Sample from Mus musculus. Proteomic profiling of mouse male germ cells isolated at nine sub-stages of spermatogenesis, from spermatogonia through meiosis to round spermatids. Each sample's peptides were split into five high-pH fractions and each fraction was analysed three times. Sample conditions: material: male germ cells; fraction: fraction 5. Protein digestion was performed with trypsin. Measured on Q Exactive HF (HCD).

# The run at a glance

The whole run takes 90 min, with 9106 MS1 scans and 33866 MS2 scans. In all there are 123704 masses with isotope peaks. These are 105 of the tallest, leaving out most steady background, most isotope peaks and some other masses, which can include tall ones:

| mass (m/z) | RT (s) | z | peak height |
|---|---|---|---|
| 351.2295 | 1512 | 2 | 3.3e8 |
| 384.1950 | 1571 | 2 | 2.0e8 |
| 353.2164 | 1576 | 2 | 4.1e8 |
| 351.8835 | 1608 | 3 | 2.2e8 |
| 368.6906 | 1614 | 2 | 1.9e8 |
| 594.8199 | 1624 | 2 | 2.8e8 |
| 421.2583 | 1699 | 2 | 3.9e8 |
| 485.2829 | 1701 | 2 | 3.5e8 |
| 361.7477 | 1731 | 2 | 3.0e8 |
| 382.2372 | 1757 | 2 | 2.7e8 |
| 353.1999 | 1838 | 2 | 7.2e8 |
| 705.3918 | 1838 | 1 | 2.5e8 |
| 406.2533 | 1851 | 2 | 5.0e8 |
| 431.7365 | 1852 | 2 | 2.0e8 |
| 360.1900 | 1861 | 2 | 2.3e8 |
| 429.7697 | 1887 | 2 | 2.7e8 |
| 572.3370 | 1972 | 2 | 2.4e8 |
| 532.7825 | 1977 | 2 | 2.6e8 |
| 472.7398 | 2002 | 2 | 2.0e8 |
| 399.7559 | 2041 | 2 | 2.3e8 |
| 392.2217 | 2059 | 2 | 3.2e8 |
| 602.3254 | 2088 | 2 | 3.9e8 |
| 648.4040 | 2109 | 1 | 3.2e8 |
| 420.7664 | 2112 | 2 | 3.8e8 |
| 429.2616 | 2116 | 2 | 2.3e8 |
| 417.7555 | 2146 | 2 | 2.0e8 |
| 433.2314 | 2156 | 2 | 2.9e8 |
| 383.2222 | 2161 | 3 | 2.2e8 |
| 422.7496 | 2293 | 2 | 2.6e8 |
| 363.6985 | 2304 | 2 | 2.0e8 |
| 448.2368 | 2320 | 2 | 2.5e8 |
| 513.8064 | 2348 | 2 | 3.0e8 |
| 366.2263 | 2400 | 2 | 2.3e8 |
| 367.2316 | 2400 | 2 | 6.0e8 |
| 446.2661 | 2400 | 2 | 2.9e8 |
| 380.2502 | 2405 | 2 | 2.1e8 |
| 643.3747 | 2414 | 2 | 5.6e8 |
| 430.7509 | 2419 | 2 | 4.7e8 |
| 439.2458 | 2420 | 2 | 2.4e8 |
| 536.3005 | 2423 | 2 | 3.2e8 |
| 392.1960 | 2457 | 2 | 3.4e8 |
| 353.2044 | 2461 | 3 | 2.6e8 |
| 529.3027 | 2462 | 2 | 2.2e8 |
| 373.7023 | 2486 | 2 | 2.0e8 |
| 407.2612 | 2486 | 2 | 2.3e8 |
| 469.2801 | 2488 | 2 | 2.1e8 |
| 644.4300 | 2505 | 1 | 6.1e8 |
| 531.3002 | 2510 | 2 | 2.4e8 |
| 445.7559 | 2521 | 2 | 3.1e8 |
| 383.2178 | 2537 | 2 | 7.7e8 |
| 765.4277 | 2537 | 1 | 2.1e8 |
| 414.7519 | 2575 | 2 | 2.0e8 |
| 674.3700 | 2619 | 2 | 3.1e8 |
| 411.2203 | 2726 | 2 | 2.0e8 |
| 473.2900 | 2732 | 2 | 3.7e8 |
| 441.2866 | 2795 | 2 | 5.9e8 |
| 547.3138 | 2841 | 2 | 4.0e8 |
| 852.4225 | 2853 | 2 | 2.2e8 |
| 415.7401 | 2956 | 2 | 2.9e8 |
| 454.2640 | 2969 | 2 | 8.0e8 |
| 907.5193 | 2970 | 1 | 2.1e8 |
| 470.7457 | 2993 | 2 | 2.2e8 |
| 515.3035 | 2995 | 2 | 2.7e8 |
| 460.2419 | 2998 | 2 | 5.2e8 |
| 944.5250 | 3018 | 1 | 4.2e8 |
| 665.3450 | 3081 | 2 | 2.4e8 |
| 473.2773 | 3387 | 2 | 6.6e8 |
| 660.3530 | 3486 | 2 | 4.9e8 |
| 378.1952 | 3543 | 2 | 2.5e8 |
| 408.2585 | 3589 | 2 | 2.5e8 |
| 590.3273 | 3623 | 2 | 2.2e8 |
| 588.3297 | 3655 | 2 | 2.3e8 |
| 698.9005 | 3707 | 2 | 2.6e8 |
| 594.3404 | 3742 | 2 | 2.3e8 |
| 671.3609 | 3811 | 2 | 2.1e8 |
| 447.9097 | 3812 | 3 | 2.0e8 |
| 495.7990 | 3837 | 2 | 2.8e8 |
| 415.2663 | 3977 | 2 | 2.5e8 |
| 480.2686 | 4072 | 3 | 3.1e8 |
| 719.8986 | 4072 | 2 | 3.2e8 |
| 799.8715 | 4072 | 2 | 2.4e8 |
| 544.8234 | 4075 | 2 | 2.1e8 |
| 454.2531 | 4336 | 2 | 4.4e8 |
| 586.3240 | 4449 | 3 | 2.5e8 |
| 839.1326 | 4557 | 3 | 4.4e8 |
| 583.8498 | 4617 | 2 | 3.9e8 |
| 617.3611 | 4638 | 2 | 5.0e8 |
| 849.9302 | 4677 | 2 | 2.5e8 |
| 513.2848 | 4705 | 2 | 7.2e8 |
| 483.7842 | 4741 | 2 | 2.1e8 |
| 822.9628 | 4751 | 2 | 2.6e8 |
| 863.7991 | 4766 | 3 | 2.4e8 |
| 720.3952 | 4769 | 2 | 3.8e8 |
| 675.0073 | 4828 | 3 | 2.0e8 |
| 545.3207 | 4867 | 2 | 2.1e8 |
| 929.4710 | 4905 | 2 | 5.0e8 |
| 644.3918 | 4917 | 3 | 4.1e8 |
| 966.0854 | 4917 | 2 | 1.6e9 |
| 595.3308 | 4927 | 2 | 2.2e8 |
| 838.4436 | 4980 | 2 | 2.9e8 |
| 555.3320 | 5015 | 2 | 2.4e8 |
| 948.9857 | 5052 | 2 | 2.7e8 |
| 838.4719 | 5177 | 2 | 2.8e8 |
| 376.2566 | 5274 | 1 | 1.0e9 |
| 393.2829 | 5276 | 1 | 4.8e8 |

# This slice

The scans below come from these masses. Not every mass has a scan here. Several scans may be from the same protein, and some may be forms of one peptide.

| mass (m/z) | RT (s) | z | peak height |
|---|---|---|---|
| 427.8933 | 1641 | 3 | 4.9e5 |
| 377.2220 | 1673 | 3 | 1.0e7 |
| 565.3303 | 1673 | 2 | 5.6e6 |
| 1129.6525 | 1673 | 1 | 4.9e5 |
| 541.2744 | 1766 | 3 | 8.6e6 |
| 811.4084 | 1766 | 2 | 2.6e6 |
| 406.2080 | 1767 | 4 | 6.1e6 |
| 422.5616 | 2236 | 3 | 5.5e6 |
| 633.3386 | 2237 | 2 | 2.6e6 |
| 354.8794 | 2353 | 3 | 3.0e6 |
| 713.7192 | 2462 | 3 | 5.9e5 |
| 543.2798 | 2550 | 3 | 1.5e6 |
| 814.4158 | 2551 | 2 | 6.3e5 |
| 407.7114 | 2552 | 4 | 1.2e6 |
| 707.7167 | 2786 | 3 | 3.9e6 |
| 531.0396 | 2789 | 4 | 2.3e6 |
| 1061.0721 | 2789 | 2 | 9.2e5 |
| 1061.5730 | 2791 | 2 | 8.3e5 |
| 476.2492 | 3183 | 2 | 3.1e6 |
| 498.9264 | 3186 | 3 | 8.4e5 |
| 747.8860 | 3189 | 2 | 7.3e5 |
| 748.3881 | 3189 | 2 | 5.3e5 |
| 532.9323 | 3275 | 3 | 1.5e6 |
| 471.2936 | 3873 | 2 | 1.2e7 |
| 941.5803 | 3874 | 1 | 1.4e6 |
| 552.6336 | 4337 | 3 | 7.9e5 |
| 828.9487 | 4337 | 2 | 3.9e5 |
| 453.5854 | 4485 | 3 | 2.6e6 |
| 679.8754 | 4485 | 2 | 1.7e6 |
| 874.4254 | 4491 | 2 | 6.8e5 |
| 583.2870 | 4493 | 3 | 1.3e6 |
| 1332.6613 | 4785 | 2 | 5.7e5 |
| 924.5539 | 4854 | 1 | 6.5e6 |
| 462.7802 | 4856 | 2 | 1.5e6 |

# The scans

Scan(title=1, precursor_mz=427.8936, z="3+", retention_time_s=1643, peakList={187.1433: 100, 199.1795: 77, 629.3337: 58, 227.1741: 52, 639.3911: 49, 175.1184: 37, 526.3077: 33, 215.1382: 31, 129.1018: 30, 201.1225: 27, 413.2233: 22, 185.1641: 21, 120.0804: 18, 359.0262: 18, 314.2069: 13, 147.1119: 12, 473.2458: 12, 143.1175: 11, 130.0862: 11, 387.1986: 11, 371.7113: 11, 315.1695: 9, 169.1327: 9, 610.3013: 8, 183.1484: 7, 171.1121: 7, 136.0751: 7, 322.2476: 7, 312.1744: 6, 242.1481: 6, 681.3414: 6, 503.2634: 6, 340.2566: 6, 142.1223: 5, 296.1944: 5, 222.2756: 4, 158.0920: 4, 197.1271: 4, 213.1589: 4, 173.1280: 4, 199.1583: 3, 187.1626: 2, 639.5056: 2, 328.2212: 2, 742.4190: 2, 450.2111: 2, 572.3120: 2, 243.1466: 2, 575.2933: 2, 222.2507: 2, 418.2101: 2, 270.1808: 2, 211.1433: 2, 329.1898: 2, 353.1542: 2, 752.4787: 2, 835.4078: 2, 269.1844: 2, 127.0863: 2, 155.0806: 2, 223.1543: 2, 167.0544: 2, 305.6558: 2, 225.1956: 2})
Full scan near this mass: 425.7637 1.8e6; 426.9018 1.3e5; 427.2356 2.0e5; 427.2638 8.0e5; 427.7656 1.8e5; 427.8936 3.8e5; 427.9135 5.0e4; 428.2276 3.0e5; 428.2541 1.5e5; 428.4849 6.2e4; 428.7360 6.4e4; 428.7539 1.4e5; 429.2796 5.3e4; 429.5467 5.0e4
Hits:
- LVGLAM[+15.9949]AHGSPGR (prob. 0.90)
Source protein: Retinol dehydrogenase 13 (Rdh13, Q8CEE7)
Marked peaks: 158.0920: y1-NH3, 175.1184: y1, 185.1641: a2, 213.1589: b2, 270.1808: b3, 305.6558: y6(2+), 329.1898: y3, 418.2101: y9-CH4SO(2+), 450.2111: y9(2+), 473.2458: y5, 610.3013: y6, 681.3414: y7
Likely interfering peptide: TLLLTHR, charge 2, m/z 427.26; its peaks: 215.1382: b2, 312.1744: y2, 328.2212: b3, 413.2233: y3, 526.3077: y4, 639.3911: y5, 752.4787: y6

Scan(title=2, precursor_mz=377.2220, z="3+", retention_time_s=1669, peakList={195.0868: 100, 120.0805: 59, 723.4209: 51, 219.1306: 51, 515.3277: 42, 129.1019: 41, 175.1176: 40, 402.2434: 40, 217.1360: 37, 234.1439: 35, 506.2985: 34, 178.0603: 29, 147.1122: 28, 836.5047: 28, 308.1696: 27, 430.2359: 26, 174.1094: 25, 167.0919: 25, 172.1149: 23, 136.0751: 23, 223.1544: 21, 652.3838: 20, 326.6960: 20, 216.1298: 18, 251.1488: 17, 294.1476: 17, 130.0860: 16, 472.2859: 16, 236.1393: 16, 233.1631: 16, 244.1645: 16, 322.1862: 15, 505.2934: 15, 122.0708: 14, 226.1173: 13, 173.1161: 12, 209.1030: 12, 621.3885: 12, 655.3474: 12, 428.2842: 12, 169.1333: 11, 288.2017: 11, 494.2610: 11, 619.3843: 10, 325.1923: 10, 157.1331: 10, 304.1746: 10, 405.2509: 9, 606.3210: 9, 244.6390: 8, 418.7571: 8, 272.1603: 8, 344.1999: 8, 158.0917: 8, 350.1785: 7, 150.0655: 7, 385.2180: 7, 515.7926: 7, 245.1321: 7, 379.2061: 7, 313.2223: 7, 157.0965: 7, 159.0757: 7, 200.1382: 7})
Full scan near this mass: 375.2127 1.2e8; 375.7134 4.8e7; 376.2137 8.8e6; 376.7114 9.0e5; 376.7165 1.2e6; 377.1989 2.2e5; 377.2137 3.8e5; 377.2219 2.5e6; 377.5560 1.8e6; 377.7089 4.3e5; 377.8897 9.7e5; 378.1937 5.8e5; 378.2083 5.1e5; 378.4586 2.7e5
Hits:
- VGHIAHLNLR (prob. 0.99)
Source protein: tRNA (guanine(37)-N(1))-methyltransferase (Trmt5, Q9D0C4)
Marked peaks: 129.1019: a2, 157.0965: b2, 158.0917: y1-NH3, 175.1176: y1, 288.2017: y2, 308.1696: b6(2+), 322.1862: internal HIA, 325.1923: y8(3+), 326.6960: y5(2+), 344.1999: y9(3+), 379.2061: internal GHIA, 385.2180: y3-NH3, 402.2434: y3, 418.7571: y7(2+), 515.3277: y4, 515.7926: y9(2+), 652.3838: y5, 723.4209: y6, 836.5047: y7

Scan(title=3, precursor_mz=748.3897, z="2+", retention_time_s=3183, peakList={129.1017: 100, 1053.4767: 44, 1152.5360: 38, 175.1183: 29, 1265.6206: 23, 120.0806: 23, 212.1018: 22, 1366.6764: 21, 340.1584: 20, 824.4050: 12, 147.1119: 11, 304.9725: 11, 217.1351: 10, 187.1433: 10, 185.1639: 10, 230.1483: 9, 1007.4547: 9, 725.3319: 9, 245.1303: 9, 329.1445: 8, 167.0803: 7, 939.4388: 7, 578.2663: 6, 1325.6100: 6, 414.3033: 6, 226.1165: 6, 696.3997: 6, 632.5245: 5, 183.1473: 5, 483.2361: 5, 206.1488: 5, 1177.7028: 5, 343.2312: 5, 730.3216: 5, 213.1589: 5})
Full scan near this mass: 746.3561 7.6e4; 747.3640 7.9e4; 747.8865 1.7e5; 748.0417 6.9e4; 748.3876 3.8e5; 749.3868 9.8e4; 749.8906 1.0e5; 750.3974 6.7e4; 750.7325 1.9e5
Hits:
- KTIVNDVFQGSMR as its M+1 isotope (prob. 0.99)
Source protein: Ubiquitin carboxyl-terminal hydrolase 39 (Usp39, Q3TIX9)
Marked peaks: 120.0806: immonium F, 175.1183: y1, 185.1639: internal IV-CO, 213.1589: internal IV, 230.1483: b2, 329.1445: internal VND, 343.2312: b3, 578.2663: y5, 725.3319: y6, 824.4050: y7, 939.4388: y8, 1053.4767: y9, 1152.5360: y10, 1265.6206: y11, 1366.6764: y12

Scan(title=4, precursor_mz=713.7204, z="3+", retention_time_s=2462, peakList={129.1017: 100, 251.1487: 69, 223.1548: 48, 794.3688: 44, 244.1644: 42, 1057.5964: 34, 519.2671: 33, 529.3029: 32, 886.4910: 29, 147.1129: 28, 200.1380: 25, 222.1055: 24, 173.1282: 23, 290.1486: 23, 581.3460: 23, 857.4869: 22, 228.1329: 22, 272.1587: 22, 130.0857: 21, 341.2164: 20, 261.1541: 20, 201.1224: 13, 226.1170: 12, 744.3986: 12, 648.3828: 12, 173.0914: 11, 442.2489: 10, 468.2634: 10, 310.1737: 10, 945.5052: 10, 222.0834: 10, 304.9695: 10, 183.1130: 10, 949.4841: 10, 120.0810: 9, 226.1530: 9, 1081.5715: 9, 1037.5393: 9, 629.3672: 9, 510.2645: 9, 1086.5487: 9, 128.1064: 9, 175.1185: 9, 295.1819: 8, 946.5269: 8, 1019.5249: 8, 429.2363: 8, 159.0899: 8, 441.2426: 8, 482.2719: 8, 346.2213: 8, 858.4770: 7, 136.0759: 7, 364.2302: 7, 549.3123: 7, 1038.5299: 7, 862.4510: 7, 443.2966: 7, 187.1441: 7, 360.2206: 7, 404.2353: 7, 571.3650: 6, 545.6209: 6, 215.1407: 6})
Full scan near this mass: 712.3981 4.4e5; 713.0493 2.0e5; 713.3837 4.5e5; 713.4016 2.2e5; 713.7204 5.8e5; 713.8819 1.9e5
Hits:
- HLIGQVM[+15.9949]VDKNPGITSAVNK as its M+2 isotope (prob. 0.90)
Source protein: tRNA (guanine(37)-N(1))-methyltransferase (Trmt5, Q9D0C4)
Marked peaks: 129.1017: y1-H2O, 130.0857: y1-NH3, 147.1129: y1, 223.1548: a2, 251.1487: b2, 261.1541: y2, 272.1587: internal GIT, 310.1737: y6(2+), 346.2213: b3-H2O, 360.2206: y3, 364.2302: b3, 549.3123: b5, 648.3828: b6, 886.4910: y9, 945.5052: b9-CH4SO

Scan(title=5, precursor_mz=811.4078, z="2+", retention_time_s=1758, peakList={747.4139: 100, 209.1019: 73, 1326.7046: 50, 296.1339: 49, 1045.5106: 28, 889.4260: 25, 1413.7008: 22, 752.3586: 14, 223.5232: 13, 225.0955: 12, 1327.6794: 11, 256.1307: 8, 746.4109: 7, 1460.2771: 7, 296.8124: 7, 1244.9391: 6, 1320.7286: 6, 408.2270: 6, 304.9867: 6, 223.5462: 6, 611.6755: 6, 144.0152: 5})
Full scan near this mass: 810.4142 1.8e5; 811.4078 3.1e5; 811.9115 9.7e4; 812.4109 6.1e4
Hits:
- AHSPALGVHSFSGAQR (prob. 0.90)
Source protein: Anaphase-promoting complex subunit 1 (Anapc1, P53995)
Marked peaks: 209.1019: b2, 225.0955: internal HS, 296.1339: b3, 752.3586: y7, 889.4260: y8, 1045.5106: y10, 1326.7046: y13, 1413.7008: y14

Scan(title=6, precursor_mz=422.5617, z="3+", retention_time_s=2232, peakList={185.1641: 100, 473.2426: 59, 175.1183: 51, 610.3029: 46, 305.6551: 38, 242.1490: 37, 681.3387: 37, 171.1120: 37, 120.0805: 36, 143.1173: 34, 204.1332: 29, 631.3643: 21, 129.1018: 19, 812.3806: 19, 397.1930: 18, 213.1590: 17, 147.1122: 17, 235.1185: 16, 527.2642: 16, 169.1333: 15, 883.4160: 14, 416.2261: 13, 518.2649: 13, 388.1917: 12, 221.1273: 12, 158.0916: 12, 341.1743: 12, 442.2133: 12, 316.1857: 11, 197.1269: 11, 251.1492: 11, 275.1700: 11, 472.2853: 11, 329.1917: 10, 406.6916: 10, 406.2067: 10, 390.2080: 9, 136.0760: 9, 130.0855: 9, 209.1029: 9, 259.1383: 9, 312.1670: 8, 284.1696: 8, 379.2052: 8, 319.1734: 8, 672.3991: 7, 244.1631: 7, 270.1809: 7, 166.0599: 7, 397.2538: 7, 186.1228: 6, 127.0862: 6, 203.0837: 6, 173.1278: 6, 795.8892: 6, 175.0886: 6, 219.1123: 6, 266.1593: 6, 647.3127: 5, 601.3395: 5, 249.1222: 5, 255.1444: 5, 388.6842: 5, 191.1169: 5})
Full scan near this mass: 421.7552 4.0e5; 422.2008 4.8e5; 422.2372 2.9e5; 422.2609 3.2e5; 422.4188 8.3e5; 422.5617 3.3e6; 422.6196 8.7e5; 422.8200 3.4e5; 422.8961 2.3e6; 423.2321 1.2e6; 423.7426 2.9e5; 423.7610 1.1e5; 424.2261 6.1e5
Relative to scan 1, this peptide measures about 16.00 Da lighter. Shared peaks include that scan's b2, b3, y1, y3, y5, y6, y6(2+) and y7. Shifted by that mass, divided by the ion's charge: that scan's y9(2+) to 442.2133.
Hits:
- LVGLAMAHGSPGR (prob. 0.99)
Source protein: Retinol dehydrogenase 13 (Rdh13, Q8CEE7)
Marked peaks: 143.1173: internal GL-CO, 158.0916: y1-NH3, 171.1120: internal GL, 175.0886: internal AM-CO, 175.1183: y1, 185.1641: a2, 203.0837: internal AM, 209.1029: internal AH, 213.1590: b2, 242.1490: internal GLA, 270.1809: b3, 305.6551: y6(2+), 312.1670: y3-NH3, 329.1917: y3, 341.1743: y7(2+), 406.6916: y8(2+), 416.2261: y4, 442.2133: y9(2+), 473.2426: y5, 527.2642: y11(2+), 610.3029: y6, 681.3387: y7, 812.3806: y8, 883.4160: y9

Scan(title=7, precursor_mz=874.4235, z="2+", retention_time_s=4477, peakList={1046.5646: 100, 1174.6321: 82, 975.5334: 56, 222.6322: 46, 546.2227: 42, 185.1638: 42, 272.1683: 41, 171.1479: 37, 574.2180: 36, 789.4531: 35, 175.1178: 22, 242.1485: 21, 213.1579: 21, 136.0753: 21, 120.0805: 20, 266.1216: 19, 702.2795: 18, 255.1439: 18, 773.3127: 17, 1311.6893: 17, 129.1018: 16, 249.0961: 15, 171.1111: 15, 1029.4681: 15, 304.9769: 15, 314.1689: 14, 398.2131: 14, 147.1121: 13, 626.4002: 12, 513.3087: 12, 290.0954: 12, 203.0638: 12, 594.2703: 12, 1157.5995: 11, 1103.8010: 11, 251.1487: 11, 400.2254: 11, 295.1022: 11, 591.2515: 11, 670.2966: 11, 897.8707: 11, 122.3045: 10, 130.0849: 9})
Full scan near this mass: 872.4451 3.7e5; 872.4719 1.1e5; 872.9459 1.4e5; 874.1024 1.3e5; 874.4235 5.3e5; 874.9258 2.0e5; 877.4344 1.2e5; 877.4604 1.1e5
Hits:
- SDSFHQAWYLLQPR (prob. 0.99)
Source protein: Ras GTPase-activating protein 2 (Rasa2, P58069)
Marked peaks: 120.0805: immonium F, 136.0753: immonium Y, 175.1178: y1, 203.0638: b2, 242.1485: internal LQ, 255.1439: y2-NH3, 266.1216: internal HQ, 272.1683: y2, 290.0954: b3, 400.2254: y3, 513.3087: y4, 546.2227: a5, 574.2180: b5, 626.4002: y5, 702.2795: b6, 773.3127: b7, 789.4531: y6, 975.5334: y7, 1046.5646: y8, 1157.5995: y9-NH3, 1174.6321: y9, 1311.6893: y10

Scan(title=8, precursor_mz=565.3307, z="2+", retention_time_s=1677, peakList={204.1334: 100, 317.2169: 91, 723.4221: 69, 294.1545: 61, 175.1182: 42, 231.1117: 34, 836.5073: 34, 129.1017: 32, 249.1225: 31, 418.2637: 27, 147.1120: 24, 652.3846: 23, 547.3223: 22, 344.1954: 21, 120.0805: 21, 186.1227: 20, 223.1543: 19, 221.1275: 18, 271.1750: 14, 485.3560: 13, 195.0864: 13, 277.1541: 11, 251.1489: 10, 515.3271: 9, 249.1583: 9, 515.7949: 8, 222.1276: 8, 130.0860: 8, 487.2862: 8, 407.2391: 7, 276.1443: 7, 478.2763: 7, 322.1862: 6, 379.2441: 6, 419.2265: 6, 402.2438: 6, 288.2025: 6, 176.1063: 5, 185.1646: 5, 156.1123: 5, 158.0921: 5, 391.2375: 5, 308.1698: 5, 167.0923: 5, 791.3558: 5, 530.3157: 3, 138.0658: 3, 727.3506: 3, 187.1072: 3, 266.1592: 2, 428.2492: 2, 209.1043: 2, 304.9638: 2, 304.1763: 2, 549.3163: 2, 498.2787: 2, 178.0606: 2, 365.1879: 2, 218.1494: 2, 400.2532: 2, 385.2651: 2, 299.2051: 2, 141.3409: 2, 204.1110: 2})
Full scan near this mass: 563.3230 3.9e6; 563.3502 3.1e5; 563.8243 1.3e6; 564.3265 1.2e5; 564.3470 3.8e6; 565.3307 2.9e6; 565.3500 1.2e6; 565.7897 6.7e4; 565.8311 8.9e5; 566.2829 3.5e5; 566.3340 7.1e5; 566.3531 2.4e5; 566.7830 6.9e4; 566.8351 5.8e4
The same neutral mass as scan 2, in a different charge state and at about the same time. The peaks in common include scan 2's y1, y2, y3, y4, y5, y6, y7 and y9(2+).
Hits:
- VGHIAHLNLR (prob. 0.99)
Source protein: tRNA (guanine(37)-N(1))-methyltransferase (Trmt5, Q9D0C4)
Marked peaks: 129.1017: a2, 158.0921: y1-NH3, 175.1182: y1, 266.1592: a3, 271.1750: y2-NH3, 276.1443: b3-H2O, 288.2025: y2, 294.1545: b3, 308.1698: b6(2+), 322.1862: internal HIA, 379.2441: a4, 402.2438: y3, 407.2391: b4, 478.2763: b5, 487.2862: y8(2+), 515.3271: y4, 515.7949: y9(2+), 652.3846: y5, 723.4221: y6, 836.5073: y7

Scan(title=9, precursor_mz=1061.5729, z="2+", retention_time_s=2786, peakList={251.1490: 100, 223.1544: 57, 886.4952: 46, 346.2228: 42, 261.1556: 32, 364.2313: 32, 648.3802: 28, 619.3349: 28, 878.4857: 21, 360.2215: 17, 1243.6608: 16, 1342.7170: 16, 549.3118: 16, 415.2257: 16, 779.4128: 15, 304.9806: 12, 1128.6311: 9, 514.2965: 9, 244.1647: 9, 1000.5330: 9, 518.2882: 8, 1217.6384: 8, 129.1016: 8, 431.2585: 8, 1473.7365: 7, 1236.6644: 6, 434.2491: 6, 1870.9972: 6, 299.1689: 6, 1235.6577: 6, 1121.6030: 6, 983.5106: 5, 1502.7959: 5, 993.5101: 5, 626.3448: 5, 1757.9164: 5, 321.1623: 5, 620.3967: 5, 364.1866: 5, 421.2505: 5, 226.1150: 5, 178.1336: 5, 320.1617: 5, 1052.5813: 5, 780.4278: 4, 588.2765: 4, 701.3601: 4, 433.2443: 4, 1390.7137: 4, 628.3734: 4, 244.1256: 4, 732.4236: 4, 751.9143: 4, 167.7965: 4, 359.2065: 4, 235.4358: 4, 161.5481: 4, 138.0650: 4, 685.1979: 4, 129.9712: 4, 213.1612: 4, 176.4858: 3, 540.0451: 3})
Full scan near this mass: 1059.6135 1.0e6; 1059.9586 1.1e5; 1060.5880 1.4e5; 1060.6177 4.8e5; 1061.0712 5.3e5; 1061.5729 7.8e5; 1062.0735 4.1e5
Hits:
- HLIGQVMVDKNPGITSAVNK as its M+1 isotope (prob. 0.99)
Source protein: tRNA (guanine(37)-N(1))-methyltransferase (Trmt5, Q9D0C4)
Marked peaks: 129.1016: y1-H2O, 223.1544: a2, 244.1256: y2-NH3, 251.1490: b2, 261.1556: y2, 299.1689: internal IGQ, 346.2228: b3-H2O, 360.2215: y3, 364.2313: b3, 421.2505: b4, 431.2585: y4, 518.2882: y5, 549.3118: b5, 619.3349: y6, 648.3802: b6, 732.4236: y7, 751.9143: b14(2+), 779.4128: b7, 878.4857: b8, 886.4952: y9, 983.5106: y10-NH3, 993.5101: b9, 1000.5330: y10, 1121.6030: b10, 1128.6311: y11, 1217.6384: b11-H2O, 1235.6577: b11, 1236.6644: b11 13C, 1243.6608: y12, 1342.7170: y13, 1473.7365: y14, 1502.7959: b14, 1757.9164: y17, 1870.9972: y18

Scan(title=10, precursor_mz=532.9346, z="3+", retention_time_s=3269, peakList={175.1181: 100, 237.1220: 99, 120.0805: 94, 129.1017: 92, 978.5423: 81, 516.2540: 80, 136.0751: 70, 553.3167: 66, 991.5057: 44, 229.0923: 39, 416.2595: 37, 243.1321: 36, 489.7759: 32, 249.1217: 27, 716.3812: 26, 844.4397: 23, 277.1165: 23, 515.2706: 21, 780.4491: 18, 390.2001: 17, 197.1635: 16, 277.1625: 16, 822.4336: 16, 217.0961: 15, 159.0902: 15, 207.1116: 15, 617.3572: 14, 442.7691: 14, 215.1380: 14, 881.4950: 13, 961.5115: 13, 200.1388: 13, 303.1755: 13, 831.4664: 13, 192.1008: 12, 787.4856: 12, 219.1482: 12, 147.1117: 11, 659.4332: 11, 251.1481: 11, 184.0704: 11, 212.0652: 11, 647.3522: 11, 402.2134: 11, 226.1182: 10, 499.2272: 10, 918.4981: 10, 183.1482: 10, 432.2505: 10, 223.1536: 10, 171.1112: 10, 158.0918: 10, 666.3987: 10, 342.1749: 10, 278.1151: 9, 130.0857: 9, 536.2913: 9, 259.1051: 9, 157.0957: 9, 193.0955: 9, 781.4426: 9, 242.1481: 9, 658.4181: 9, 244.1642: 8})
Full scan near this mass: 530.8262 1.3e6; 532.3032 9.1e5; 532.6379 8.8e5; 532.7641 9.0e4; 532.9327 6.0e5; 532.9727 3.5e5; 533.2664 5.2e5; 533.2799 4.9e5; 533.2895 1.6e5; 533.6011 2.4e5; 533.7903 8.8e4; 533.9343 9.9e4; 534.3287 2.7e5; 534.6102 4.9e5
Hits:
- TYNNIFQYHQLR (prob. 0.99)
Source protein: DNA helicase MCM8 (Mcm8, Q9CWV1)
Marked peaks: 120.0805: immonium F, 136.0751: immonium Y, 158.0918: y1-NH3, 175.1181: y1, 237.1220: a2, 277.1625: y4(2+), 342.1749: internal NNI, 416.2595: y3, 536.2913: y4-NH3, 553.3167: y4, 716.3812: y5, 844.4397: y6, 991.5057: y7

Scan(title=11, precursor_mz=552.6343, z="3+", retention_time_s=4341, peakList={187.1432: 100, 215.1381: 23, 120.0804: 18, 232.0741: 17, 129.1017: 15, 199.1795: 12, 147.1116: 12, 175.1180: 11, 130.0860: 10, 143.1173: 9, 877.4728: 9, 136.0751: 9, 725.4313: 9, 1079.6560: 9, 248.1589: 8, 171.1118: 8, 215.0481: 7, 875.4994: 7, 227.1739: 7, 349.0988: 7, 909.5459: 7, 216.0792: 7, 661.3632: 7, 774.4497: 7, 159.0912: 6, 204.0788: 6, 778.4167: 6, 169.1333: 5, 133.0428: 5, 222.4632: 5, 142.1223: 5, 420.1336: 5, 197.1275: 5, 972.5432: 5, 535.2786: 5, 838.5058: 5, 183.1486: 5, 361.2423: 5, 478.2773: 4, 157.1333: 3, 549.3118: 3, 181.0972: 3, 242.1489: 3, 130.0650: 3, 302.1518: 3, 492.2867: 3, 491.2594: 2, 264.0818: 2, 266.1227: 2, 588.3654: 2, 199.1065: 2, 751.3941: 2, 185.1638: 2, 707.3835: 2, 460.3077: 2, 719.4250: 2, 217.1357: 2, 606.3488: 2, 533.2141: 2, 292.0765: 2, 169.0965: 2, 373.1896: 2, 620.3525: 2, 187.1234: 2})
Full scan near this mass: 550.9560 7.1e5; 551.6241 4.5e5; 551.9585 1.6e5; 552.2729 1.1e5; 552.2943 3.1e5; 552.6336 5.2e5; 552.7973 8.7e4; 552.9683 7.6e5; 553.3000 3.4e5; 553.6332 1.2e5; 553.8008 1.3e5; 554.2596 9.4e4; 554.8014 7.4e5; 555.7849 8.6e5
Hits:
- TLAC[+57.0215]MGLAIHQVLTK (prob. 0.99)
Source protein: DNA helicase MCM8 (Mcm8, Q9CWV1)
Marked peaks: 129.1017: y1-H2O, 130.0860: y1-NH3, 133.0428: immonium C(cam), 143.1173: internal GL-CO, 147.1116: y1, 171.1118: internal GL, 187.1432: a2, 197.1275: b2-H2O, 204.0788: internal AC[+57.0215]-CO, 215.1381: b2, 232.0741: internal AC[+57.0215], 242.1489: internal GLA, 248.1589: y2, 264.0818: internal C[+57.0215]M-CO, 266.1227: internal HQ, 292.0765: internal C[+57.0215]M, 302.1518: internal MGL, 349.0988: internal C[+57.0215]MG, 361.2423: y3, 373.1896: internal MGLA, 420.1336: internal AC[+57.0215]MG, 460.3077: y4, 478.2773: internal IHQV, 588.3654: y5, 725.4313: y6, 838.5058: y7, 909.5459: y8, 1079.6560: y10

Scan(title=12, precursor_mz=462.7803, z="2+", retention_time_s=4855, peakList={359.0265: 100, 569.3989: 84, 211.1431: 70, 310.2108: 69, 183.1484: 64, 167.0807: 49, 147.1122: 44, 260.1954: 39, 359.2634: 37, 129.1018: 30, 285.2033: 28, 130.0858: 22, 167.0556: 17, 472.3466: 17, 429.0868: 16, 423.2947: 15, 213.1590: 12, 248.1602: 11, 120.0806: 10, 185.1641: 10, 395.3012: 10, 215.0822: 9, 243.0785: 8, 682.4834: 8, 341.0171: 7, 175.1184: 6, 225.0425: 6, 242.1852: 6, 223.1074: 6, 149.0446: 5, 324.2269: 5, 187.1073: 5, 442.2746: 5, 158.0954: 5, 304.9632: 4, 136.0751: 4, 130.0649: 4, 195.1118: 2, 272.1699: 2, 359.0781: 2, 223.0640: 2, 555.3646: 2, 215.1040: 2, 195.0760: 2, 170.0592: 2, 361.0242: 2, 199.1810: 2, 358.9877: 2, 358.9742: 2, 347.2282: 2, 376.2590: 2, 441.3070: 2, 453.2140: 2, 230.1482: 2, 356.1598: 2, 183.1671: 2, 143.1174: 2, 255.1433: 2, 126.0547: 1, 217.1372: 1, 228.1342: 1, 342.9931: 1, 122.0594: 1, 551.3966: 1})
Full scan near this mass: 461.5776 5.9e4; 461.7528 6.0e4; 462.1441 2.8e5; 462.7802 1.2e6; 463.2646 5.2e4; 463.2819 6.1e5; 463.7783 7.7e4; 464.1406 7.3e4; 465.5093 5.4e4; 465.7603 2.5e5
Hits:
- [-17.0265]-QMLPIVLK (prob. 0.99)
Source protein: Serine/threonine-protein phosphatase 2A 65 kDa regulatory subunit A beta isoform (Ppp2r1b, Q7TNP2)
Marked peaks: 129.1018: y1-H2O, 130.0858: y1-NH3, 147.1122: y1, 215.0822: a2, 242.1852: y2-H2O, 243.0785: b2, 260.1954: y2, 285.2033: y5(2+), 310.2108: internal PIV, 324.2269: internal LPI, 356.1598: b3, 359.2634: y3, 423.2947: internal LPIV, 453.2140: b4, 472.3466: y4, 569.3989: y5, 682.4834: y6

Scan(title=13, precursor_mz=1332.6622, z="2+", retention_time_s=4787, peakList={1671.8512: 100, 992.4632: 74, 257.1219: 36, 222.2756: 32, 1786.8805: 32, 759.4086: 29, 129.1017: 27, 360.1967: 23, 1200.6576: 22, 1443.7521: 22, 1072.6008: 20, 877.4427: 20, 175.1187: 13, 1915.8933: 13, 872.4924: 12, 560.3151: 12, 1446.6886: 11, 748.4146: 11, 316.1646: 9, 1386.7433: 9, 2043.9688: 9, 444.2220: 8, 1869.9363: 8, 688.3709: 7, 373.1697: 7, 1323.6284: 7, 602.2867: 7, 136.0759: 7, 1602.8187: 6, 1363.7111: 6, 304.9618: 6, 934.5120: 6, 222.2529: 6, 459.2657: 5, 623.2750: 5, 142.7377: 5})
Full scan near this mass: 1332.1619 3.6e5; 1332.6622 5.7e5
Hits:
- AGQLSYKEDPMGWQSLLAQTVANR as its M+1 isotope (prob. 0.99)
Source protein: Anaphase-promoting complex subunit 1 (Anapc1, P53995)
Marked peaks: 136.0759: immonium Y, 175.1187: y1, 257.1219: b3, 360.1967: y3, 373.1697: internal KED, 459.2657: y4, 560.3151: y5, 602.2867: b6-H2O, 688.3709: y6, 759.4086: y7, 872.4924: y8, 877.4427: b8, 992.4632: b9, 1072.6008: y10, 1200.6576: y11, 1323.6284: precursor-NH3(2+), 1386.7433: y12, 1443.7521: y13, 1671.8512: y15, 1786.8805: y16

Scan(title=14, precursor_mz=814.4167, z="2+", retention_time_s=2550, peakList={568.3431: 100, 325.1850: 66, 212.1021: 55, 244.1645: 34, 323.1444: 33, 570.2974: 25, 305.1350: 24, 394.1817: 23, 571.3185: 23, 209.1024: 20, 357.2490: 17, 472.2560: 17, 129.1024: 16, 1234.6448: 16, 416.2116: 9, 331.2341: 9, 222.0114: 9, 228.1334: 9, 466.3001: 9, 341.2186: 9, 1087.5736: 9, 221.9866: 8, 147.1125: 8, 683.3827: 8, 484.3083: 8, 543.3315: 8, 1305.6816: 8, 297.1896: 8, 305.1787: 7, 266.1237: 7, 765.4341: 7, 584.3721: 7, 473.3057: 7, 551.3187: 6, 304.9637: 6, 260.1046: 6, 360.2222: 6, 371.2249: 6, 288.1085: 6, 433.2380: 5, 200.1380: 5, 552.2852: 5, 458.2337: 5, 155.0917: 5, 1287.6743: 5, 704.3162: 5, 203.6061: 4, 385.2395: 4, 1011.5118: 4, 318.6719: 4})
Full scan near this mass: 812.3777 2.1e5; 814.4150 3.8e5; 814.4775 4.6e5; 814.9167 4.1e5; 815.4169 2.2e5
Hits:
- GQHAFYQLIHQGTK (prob. 0.99)
Source protein: Glucose-6-phosphate isomerase (Gpi, P06745)
Marked peaks: 129.1024: y1-H2O, 147.1125: y1, 305.1350: b3-H2O, 305.1787: y3, 323.1444: b3, 394.1817: b4, 416.2116: y4-NH3, 433.2380: y4, 552.2852: y5-H2O, 570.2974: y5, 683.3827: y6, 704.3162: b6, 1087.5736: y9, 1234.6448: y10, 1287.6743: y11-H2O, 1305.6816: y11

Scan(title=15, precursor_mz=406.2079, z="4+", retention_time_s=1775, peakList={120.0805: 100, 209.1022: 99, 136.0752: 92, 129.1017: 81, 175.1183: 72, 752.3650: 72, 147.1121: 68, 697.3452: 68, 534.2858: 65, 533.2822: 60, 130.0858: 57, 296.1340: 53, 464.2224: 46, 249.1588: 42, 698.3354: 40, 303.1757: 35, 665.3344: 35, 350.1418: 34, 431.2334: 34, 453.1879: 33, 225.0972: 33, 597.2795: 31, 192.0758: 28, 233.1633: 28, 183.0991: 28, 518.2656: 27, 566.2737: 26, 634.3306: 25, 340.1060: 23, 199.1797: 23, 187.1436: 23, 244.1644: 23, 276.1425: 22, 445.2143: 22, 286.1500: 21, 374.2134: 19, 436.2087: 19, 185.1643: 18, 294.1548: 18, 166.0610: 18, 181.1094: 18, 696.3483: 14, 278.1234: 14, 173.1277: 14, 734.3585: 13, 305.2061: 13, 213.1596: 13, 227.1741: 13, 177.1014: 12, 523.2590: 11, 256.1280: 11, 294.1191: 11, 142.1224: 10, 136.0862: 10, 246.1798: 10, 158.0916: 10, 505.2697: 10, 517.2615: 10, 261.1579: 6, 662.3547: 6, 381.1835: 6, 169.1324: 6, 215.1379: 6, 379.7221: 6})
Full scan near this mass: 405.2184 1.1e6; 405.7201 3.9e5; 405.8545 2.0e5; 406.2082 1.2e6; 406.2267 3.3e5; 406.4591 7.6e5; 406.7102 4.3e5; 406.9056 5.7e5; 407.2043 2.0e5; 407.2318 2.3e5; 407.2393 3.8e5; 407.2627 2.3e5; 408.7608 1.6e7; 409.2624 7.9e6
Same neutral mass as scan 5, in a different charge state and at about the same time. Recurring here: scan 5's b2, b3 and y7.
Hits:
- AHSPALGVHSFSGAQR (prob. 0.99)
Source protein: Anaphase-promoting complex subunit 1 (Anapc1, P53995)
Marked peaks: 120.0805: immonium F, 158.0916: y1-NH3, 175.1183: y1, 181.1094: a2, 209.1022: b2, 256.1280: internal SPA, 278.1234: b3-H2O, 286.1500: y2-NH3, 294.1548: internal GVH, 296.1340: b3, 303.1757: y2, 374.2134: y3, 381.1835: internal GVHS, 431.2334: y4, 436.2087: y8-H2O(2+), 445.2143: y8(2+), 464.2224: b5, 518.2656: y5, 523.2590: y10(2+), 634.3306: b7, 665.3344: y6, 734.3585: y7-H2O, 752.3650: y7

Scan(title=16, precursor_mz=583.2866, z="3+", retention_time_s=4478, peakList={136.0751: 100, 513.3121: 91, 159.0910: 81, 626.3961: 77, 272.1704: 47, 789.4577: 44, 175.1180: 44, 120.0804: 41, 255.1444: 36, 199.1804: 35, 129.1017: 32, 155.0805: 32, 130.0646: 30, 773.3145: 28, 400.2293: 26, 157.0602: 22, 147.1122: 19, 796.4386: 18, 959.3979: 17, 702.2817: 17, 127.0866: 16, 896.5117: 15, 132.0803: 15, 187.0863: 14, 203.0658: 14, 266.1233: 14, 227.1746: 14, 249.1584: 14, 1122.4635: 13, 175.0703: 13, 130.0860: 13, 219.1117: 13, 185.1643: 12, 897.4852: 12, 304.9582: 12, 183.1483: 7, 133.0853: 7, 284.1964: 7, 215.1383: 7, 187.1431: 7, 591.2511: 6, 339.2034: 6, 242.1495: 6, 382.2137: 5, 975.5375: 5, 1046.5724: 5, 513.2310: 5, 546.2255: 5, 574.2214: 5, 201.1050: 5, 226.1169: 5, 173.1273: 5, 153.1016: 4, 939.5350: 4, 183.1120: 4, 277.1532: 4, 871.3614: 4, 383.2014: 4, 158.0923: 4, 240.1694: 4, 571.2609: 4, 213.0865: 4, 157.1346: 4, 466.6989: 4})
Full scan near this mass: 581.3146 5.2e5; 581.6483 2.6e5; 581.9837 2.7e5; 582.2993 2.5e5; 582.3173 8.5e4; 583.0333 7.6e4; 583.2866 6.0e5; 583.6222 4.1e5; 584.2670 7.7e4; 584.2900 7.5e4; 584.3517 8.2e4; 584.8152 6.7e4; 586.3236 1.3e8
The same neutral mass as scan 7, at another charge and at about the same time. The peaks in common include that scan's y1, y2, y3, y4, y5, y6, y7 and y8.
Hits:
- SDSFHQAWYLLQPR (prob. 0.99)
Source protein: Ras GTPase-activating protein 2 (Rasa2, P58069)
Marked peaks: 120.0804: immonium F, 136.0751: immonium Y, 158.0923: y1-NH3, 159.0910: immonium W, 175.0703: a2, 175.1180: y1, 199.1804: internal LL-CO, 203.0658: b2, 226.1169: internal QP, 227.1746: internal LL, 242.1495: internal LQ, 249.1584: internal YL-CO, 255.1444: y2-NH3, 266.1233: internal HQ, 272.1704: y2, 277.1532: internal YL, 339.2034: internal LQP, 383.2014: y3-NH3, 400.2293: y3, 513.3121: y4, 546.2255: a5, 574.2214: b5, 626.3961: y5, 702.2817: b6, 773.3145: b7, 789.4577: y6, 959.3979: b8, 975.5375: y7, 1046.5724: y8, 1122.4635: b9

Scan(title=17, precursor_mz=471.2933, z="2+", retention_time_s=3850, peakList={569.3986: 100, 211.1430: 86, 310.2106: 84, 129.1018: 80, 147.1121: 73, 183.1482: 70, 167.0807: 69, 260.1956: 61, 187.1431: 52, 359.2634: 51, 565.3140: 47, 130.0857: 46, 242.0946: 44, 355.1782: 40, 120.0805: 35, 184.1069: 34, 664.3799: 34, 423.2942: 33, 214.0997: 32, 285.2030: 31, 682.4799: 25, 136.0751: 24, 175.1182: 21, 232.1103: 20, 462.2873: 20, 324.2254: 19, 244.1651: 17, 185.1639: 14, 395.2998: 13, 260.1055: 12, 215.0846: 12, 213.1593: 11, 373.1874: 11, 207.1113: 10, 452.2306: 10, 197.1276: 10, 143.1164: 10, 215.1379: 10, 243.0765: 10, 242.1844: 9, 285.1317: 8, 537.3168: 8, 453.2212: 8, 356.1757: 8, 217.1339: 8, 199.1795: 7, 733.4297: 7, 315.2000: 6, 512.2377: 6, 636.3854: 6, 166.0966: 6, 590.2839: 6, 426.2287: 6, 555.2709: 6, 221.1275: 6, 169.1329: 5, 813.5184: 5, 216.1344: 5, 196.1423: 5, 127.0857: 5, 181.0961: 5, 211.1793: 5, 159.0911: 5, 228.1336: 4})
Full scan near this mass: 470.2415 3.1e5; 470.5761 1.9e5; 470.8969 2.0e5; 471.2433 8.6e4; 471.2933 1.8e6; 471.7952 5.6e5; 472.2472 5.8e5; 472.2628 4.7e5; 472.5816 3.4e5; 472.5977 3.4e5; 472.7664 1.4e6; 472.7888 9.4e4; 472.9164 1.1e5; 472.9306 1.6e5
Against scan 12, the neutral mass is about 17.03 Da heavier. Recurring here: scan 12's y1, y2, y3, y5, y5(2+) and y6. Shifted by that mass: that scan's b2 to 260.1055, b3 to 373.1874.
Hits:
- QMLPIVLK (prob. 0.99)
Source protein: Serine/threonine-protein phosphatase 2A 65 kDa regulatory subunit A beta isoform (Ppp2r1b, Q7TNP2)
Marked peaks: 129.1018: y1-H2O, 130.0857: y1-NH3, 147.1121: y1, 183.1482: internal LP-CO, 185.1639: internal IV-CO, 211.1430: internal LP, 213.1593: internal IV, 232.1103: a2, 242.0946: b2-H2O, 242.1844: y2-H2O, 243.0765: b2-NH3, 260.1055: b2, 260.1956: y2, 285.2030: y5(2+), 310.2106: internal PIV, 324.2254: internal LPI, 355.1782: b3-H2O, 359.2634: y3, 373.1874: b3, 423.2942: internal LPIV, 452.2306: b4-H2O, 462.2873: precursor-H2O(2+), 565.3140: b5-H2O, 569.3986: y5, 664.3799: b6-H2O, 682.4799: y6, 813.5184: y7

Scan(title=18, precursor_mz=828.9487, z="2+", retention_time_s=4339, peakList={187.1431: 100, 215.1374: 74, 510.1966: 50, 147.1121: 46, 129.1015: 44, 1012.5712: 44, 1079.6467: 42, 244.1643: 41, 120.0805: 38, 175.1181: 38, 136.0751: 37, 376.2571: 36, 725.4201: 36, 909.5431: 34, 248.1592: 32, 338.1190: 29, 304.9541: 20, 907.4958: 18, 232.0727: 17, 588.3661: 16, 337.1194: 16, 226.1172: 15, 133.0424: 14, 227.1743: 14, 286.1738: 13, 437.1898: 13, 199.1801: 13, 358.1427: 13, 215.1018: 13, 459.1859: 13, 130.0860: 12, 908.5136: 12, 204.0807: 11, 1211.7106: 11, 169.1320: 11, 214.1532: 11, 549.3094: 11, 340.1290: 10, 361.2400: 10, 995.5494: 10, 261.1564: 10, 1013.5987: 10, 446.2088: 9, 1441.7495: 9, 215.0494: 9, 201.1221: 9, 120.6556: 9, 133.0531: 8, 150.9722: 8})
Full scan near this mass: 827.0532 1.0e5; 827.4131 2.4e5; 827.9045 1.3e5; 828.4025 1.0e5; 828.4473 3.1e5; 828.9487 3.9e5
Hits:
- TLAC[+57.0215]MGLAIHQVLTK as its M+1 isotope (prob. 0.99)
Source protein: DNA helicase MCM8 (Mcm8, Q9CWV1)
Marked peaks: 129.1015: y1-H2O, 130.0860: y1-NH3, 133.0424: immonium C(cam), 147.1121: y1, 187.1431: a2, 215.1374: b2, 248.1592: y2, 286.1738: b3, 361.2400: y3, 446.2088: b4, 588.3661: y5, 725.4201: y6, 909.5431: y8, 1079.6467: y10, 1441.7495: y13

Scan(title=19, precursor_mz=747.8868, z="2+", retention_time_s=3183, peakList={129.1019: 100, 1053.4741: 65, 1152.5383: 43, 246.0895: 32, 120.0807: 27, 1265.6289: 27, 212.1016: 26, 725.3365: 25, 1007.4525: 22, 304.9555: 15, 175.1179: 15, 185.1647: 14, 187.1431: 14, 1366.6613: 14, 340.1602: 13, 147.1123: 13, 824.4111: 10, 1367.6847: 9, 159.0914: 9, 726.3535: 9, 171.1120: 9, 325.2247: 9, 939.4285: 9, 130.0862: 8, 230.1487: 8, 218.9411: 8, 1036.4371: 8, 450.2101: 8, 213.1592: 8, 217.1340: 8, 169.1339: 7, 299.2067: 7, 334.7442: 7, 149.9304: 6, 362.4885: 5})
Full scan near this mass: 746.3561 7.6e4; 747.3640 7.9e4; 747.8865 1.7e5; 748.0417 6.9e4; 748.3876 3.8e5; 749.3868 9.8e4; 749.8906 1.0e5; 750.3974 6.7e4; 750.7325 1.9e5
Hits:
- KTIVNDVFQGSMR (prob. 0.99)
Source protein: Ubiquitin carboxyl-terminal hydrolase 39 (Usp39, Q3TIX9)
Marked peaks: 120.0807: immonium F, 175.1179: y1, 185.1647: internal IV-CO, 213.1592: internal IV, 230.1487: b2, 325.2247: b3-H2O, 450.2101: y4, 725.3365: y6, 824.4111: y7, 939.4285: y8, 1036.4371: y9-NH3, 1053.4741: y9, 1152.5383: y10, 1265.6289: y11, 1366.6613: y12

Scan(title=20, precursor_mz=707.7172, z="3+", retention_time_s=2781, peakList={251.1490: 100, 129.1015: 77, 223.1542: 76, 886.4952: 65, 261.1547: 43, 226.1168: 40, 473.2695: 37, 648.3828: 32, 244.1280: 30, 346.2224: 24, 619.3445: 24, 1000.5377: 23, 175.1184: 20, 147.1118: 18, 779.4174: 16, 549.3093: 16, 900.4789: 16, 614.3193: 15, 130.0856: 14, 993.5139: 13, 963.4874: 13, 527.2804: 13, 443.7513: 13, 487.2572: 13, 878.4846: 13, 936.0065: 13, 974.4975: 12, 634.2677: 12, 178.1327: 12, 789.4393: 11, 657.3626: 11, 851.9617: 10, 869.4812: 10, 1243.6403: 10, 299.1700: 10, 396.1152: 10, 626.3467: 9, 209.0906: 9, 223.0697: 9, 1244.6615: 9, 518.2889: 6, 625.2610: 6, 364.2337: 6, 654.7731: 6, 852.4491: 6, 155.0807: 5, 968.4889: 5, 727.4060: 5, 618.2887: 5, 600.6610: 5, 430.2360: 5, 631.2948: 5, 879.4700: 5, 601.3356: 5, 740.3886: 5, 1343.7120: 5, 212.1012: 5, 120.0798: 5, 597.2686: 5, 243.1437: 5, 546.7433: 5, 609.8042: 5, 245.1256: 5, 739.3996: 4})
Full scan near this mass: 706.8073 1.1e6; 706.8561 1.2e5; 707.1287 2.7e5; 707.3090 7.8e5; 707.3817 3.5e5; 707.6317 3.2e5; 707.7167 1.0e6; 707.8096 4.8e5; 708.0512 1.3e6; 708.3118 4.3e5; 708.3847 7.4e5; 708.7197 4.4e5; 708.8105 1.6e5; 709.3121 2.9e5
Hits:
- HLIGQVMVDKNPGITSAVNK (prob. 0.99)
Source protein: tRNA (guanine(37)-N(1))-methyltransferase (Trmt5, Q9D0C4)
Marked peaks: 129.1015: y1-H2O, 130.0856: y1-NH3, 147.1118: y1, 155.0807: internal PG, 212.1012: internal NP, 223.1542: a2, 243.1437: y2-H2O, 244.1280: y2-NH3, 251.1490: b2, 261.1547: y2, 299.1700: internal IGQ, 346.2224: b3-H2O, 364.2337: b3, 443.7513: y9(2+), 518.2889: y5, 527.2804: internal PGITSA, 549.3093: b5, 601.3356: y6-H2O, 619.3445: y6, 648.3828: b6, 779.4174: b7, 789.4393: y8, 869.4812: y9-NH3, 878.4846: b8, 879.4700: y17(2+), 886.4952: y9, 936.0065: y18(2+), 993.5139: b9, 1000.5377: y10, 1243.6403: y12

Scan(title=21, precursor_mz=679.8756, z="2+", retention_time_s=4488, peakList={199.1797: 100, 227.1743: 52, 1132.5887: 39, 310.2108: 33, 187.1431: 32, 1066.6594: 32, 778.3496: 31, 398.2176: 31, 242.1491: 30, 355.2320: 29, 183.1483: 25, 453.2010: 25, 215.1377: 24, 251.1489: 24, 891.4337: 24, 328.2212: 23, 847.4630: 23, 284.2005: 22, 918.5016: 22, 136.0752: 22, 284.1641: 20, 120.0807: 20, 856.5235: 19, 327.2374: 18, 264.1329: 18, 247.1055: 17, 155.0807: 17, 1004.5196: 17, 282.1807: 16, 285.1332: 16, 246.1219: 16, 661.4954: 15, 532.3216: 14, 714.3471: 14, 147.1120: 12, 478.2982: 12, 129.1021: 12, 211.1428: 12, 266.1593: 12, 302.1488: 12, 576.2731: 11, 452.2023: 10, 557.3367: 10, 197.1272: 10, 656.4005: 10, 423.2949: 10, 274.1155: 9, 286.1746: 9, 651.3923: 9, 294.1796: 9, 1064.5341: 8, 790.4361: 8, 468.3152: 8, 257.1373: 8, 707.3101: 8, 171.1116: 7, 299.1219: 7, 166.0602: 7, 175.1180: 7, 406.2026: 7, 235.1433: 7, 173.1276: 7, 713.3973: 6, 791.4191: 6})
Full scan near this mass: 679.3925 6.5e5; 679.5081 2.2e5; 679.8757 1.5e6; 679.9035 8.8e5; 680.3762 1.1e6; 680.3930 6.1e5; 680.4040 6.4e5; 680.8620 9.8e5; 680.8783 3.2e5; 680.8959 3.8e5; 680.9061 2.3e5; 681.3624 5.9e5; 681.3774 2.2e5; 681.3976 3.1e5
Hits:
- ILGALIAMYEHK (prob. 0.99)
Source protein: Glucose-6-phosphate isomerase (Gpi, P06745)
Marked peaks: 129.1021: y1-H2O, 136.0752: immonium Y, 147.1120: y1, 199.1797: a2, 227.1743: b2, 242.1491: internal LGA, 266.1593: y2-H2O, 327.2374: a4, 355.2320: b4, 468.3152: b5, 576.2731: y4, 707.3101: y5, 778.3496: y6, 891.4337: y7, 1004.5196: y8

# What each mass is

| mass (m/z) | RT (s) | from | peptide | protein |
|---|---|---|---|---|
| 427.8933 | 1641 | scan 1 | LVGLAM[+15.9949]AHGSPGR | Rdh13 |
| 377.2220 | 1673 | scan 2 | VGHIAHLNLR | Trmt5 |
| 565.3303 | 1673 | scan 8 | VGHIAHLNLR | Trmt5 |
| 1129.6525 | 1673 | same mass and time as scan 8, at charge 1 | VGHIAHLNLR | Trmt5 |
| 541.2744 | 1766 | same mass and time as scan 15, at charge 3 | AHSPALGVHSFSGAQR | Anapc1 |
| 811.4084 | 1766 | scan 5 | AHSPALGVHSFSGAQR | Anapc1 |
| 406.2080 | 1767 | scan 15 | AHSPALGVHSFSGAQR | Anapc1 |
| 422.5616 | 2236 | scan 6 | LVGLAMAHGSPGR | Rdh13 |
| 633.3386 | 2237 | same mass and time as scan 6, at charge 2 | LVGLAMAHGSPGR | Rdh13 |
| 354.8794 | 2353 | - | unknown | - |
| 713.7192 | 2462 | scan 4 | HLIGQVM[+15.9949]VDKNPGITSAVNK as its M+2 isotope | Trmt5 |
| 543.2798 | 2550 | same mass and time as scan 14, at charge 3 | GQHAFYQLIHQGTK | Gpi |
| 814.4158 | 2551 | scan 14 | GQHAFYQLIHQGTK | Gpi |
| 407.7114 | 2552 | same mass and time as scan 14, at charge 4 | GQHAFYQLIHQGTK | Gpi |
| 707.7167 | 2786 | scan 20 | HLIGQVMVDKNPGITSAVNK | Trmt5 |
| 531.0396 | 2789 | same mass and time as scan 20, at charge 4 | HLIGQVMVDKNPGITSAVNK | Trmt5 |
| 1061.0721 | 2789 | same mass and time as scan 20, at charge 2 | HLIGQVMVDKNPGITSAVNK | Trmt5 |
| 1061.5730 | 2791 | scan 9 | HLIGQVMVDKNPGITSAVNK as its M+1 isotope | Trmt5 |
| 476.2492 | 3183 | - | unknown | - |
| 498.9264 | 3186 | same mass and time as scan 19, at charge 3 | KTIVNDVFQGSMR | Usp39 |
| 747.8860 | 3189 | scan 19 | KTIVNDVFQGSMR | Usp39 |
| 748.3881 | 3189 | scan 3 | KTIVNDVFQGSMR as its M+1 isotope | Usp39 |
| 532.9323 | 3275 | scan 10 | TYNNIFQYHQLR | Mcm8 |
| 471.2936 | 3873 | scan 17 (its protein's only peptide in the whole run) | QMLPIVLK | Ppp2r1b (rests on one peptide) |
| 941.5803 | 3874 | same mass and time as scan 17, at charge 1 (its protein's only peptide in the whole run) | QMLPIVLK | Ppp2r1b (rests on one peptide) |
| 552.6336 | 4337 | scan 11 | TLAC[+57.0215]MGLAIHQVLTK | Mcm8 |
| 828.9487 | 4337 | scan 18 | TLAC[+57.0215]MGLAIHQVLTK as its M+1 isotope | Mcm8 |
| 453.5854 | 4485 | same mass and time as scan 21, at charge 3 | ILGALIAMYEHK | Gpi |
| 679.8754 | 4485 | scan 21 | ILGALIAMYEHK | Gpi |
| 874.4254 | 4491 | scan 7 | SDSFHQAWYLLQPR | Rasa2 |
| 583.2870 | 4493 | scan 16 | SDSFHQAWYLLQPR | Rasa2 |
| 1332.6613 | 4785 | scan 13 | AGQLSYKEDPMGWQSLLAQTVANR as its M+1 isotope | Anapc1 |
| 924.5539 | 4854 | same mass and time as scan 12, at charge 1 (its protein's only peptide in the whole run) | [-17.0265]-QMLPIVLK | Ppp2r1b (rests on one peptide) |
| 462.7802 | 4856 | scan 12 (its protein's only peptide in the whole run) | [-17.0265]-QMLPIVLK | Ppp2r1b (rests on one peptide) |

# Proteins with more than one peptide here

- Scans 2, 4, 8, 9 and 20: 2 peptides of tRNA (guanine(37)-N(1))-methyltransferase (Trmt5, Q9D0C4). These scans cover residues 196-205 and 213-232 of its 501 residues.
- Scans 5, 13 and 15: 2 peptides of Anaphase-promoting complex subunit 1 (Anapc1, P53995). These scans cover residues 353-368 and 1703-1726 of its 1944 residues.
- Scans 10, 11 and 18: 2 peptides of DNA helicase MCM8 (Mcm8, Q9CWV1). These scans cover residues 145-159 and 783-794 of its 833 residues.
- Scans 14 and 21: 2 peptides of Glucose-6-phosphate isomerase (Gpi, P06745). These scans cover residues 387-400 and 486-497 of its 558 residues.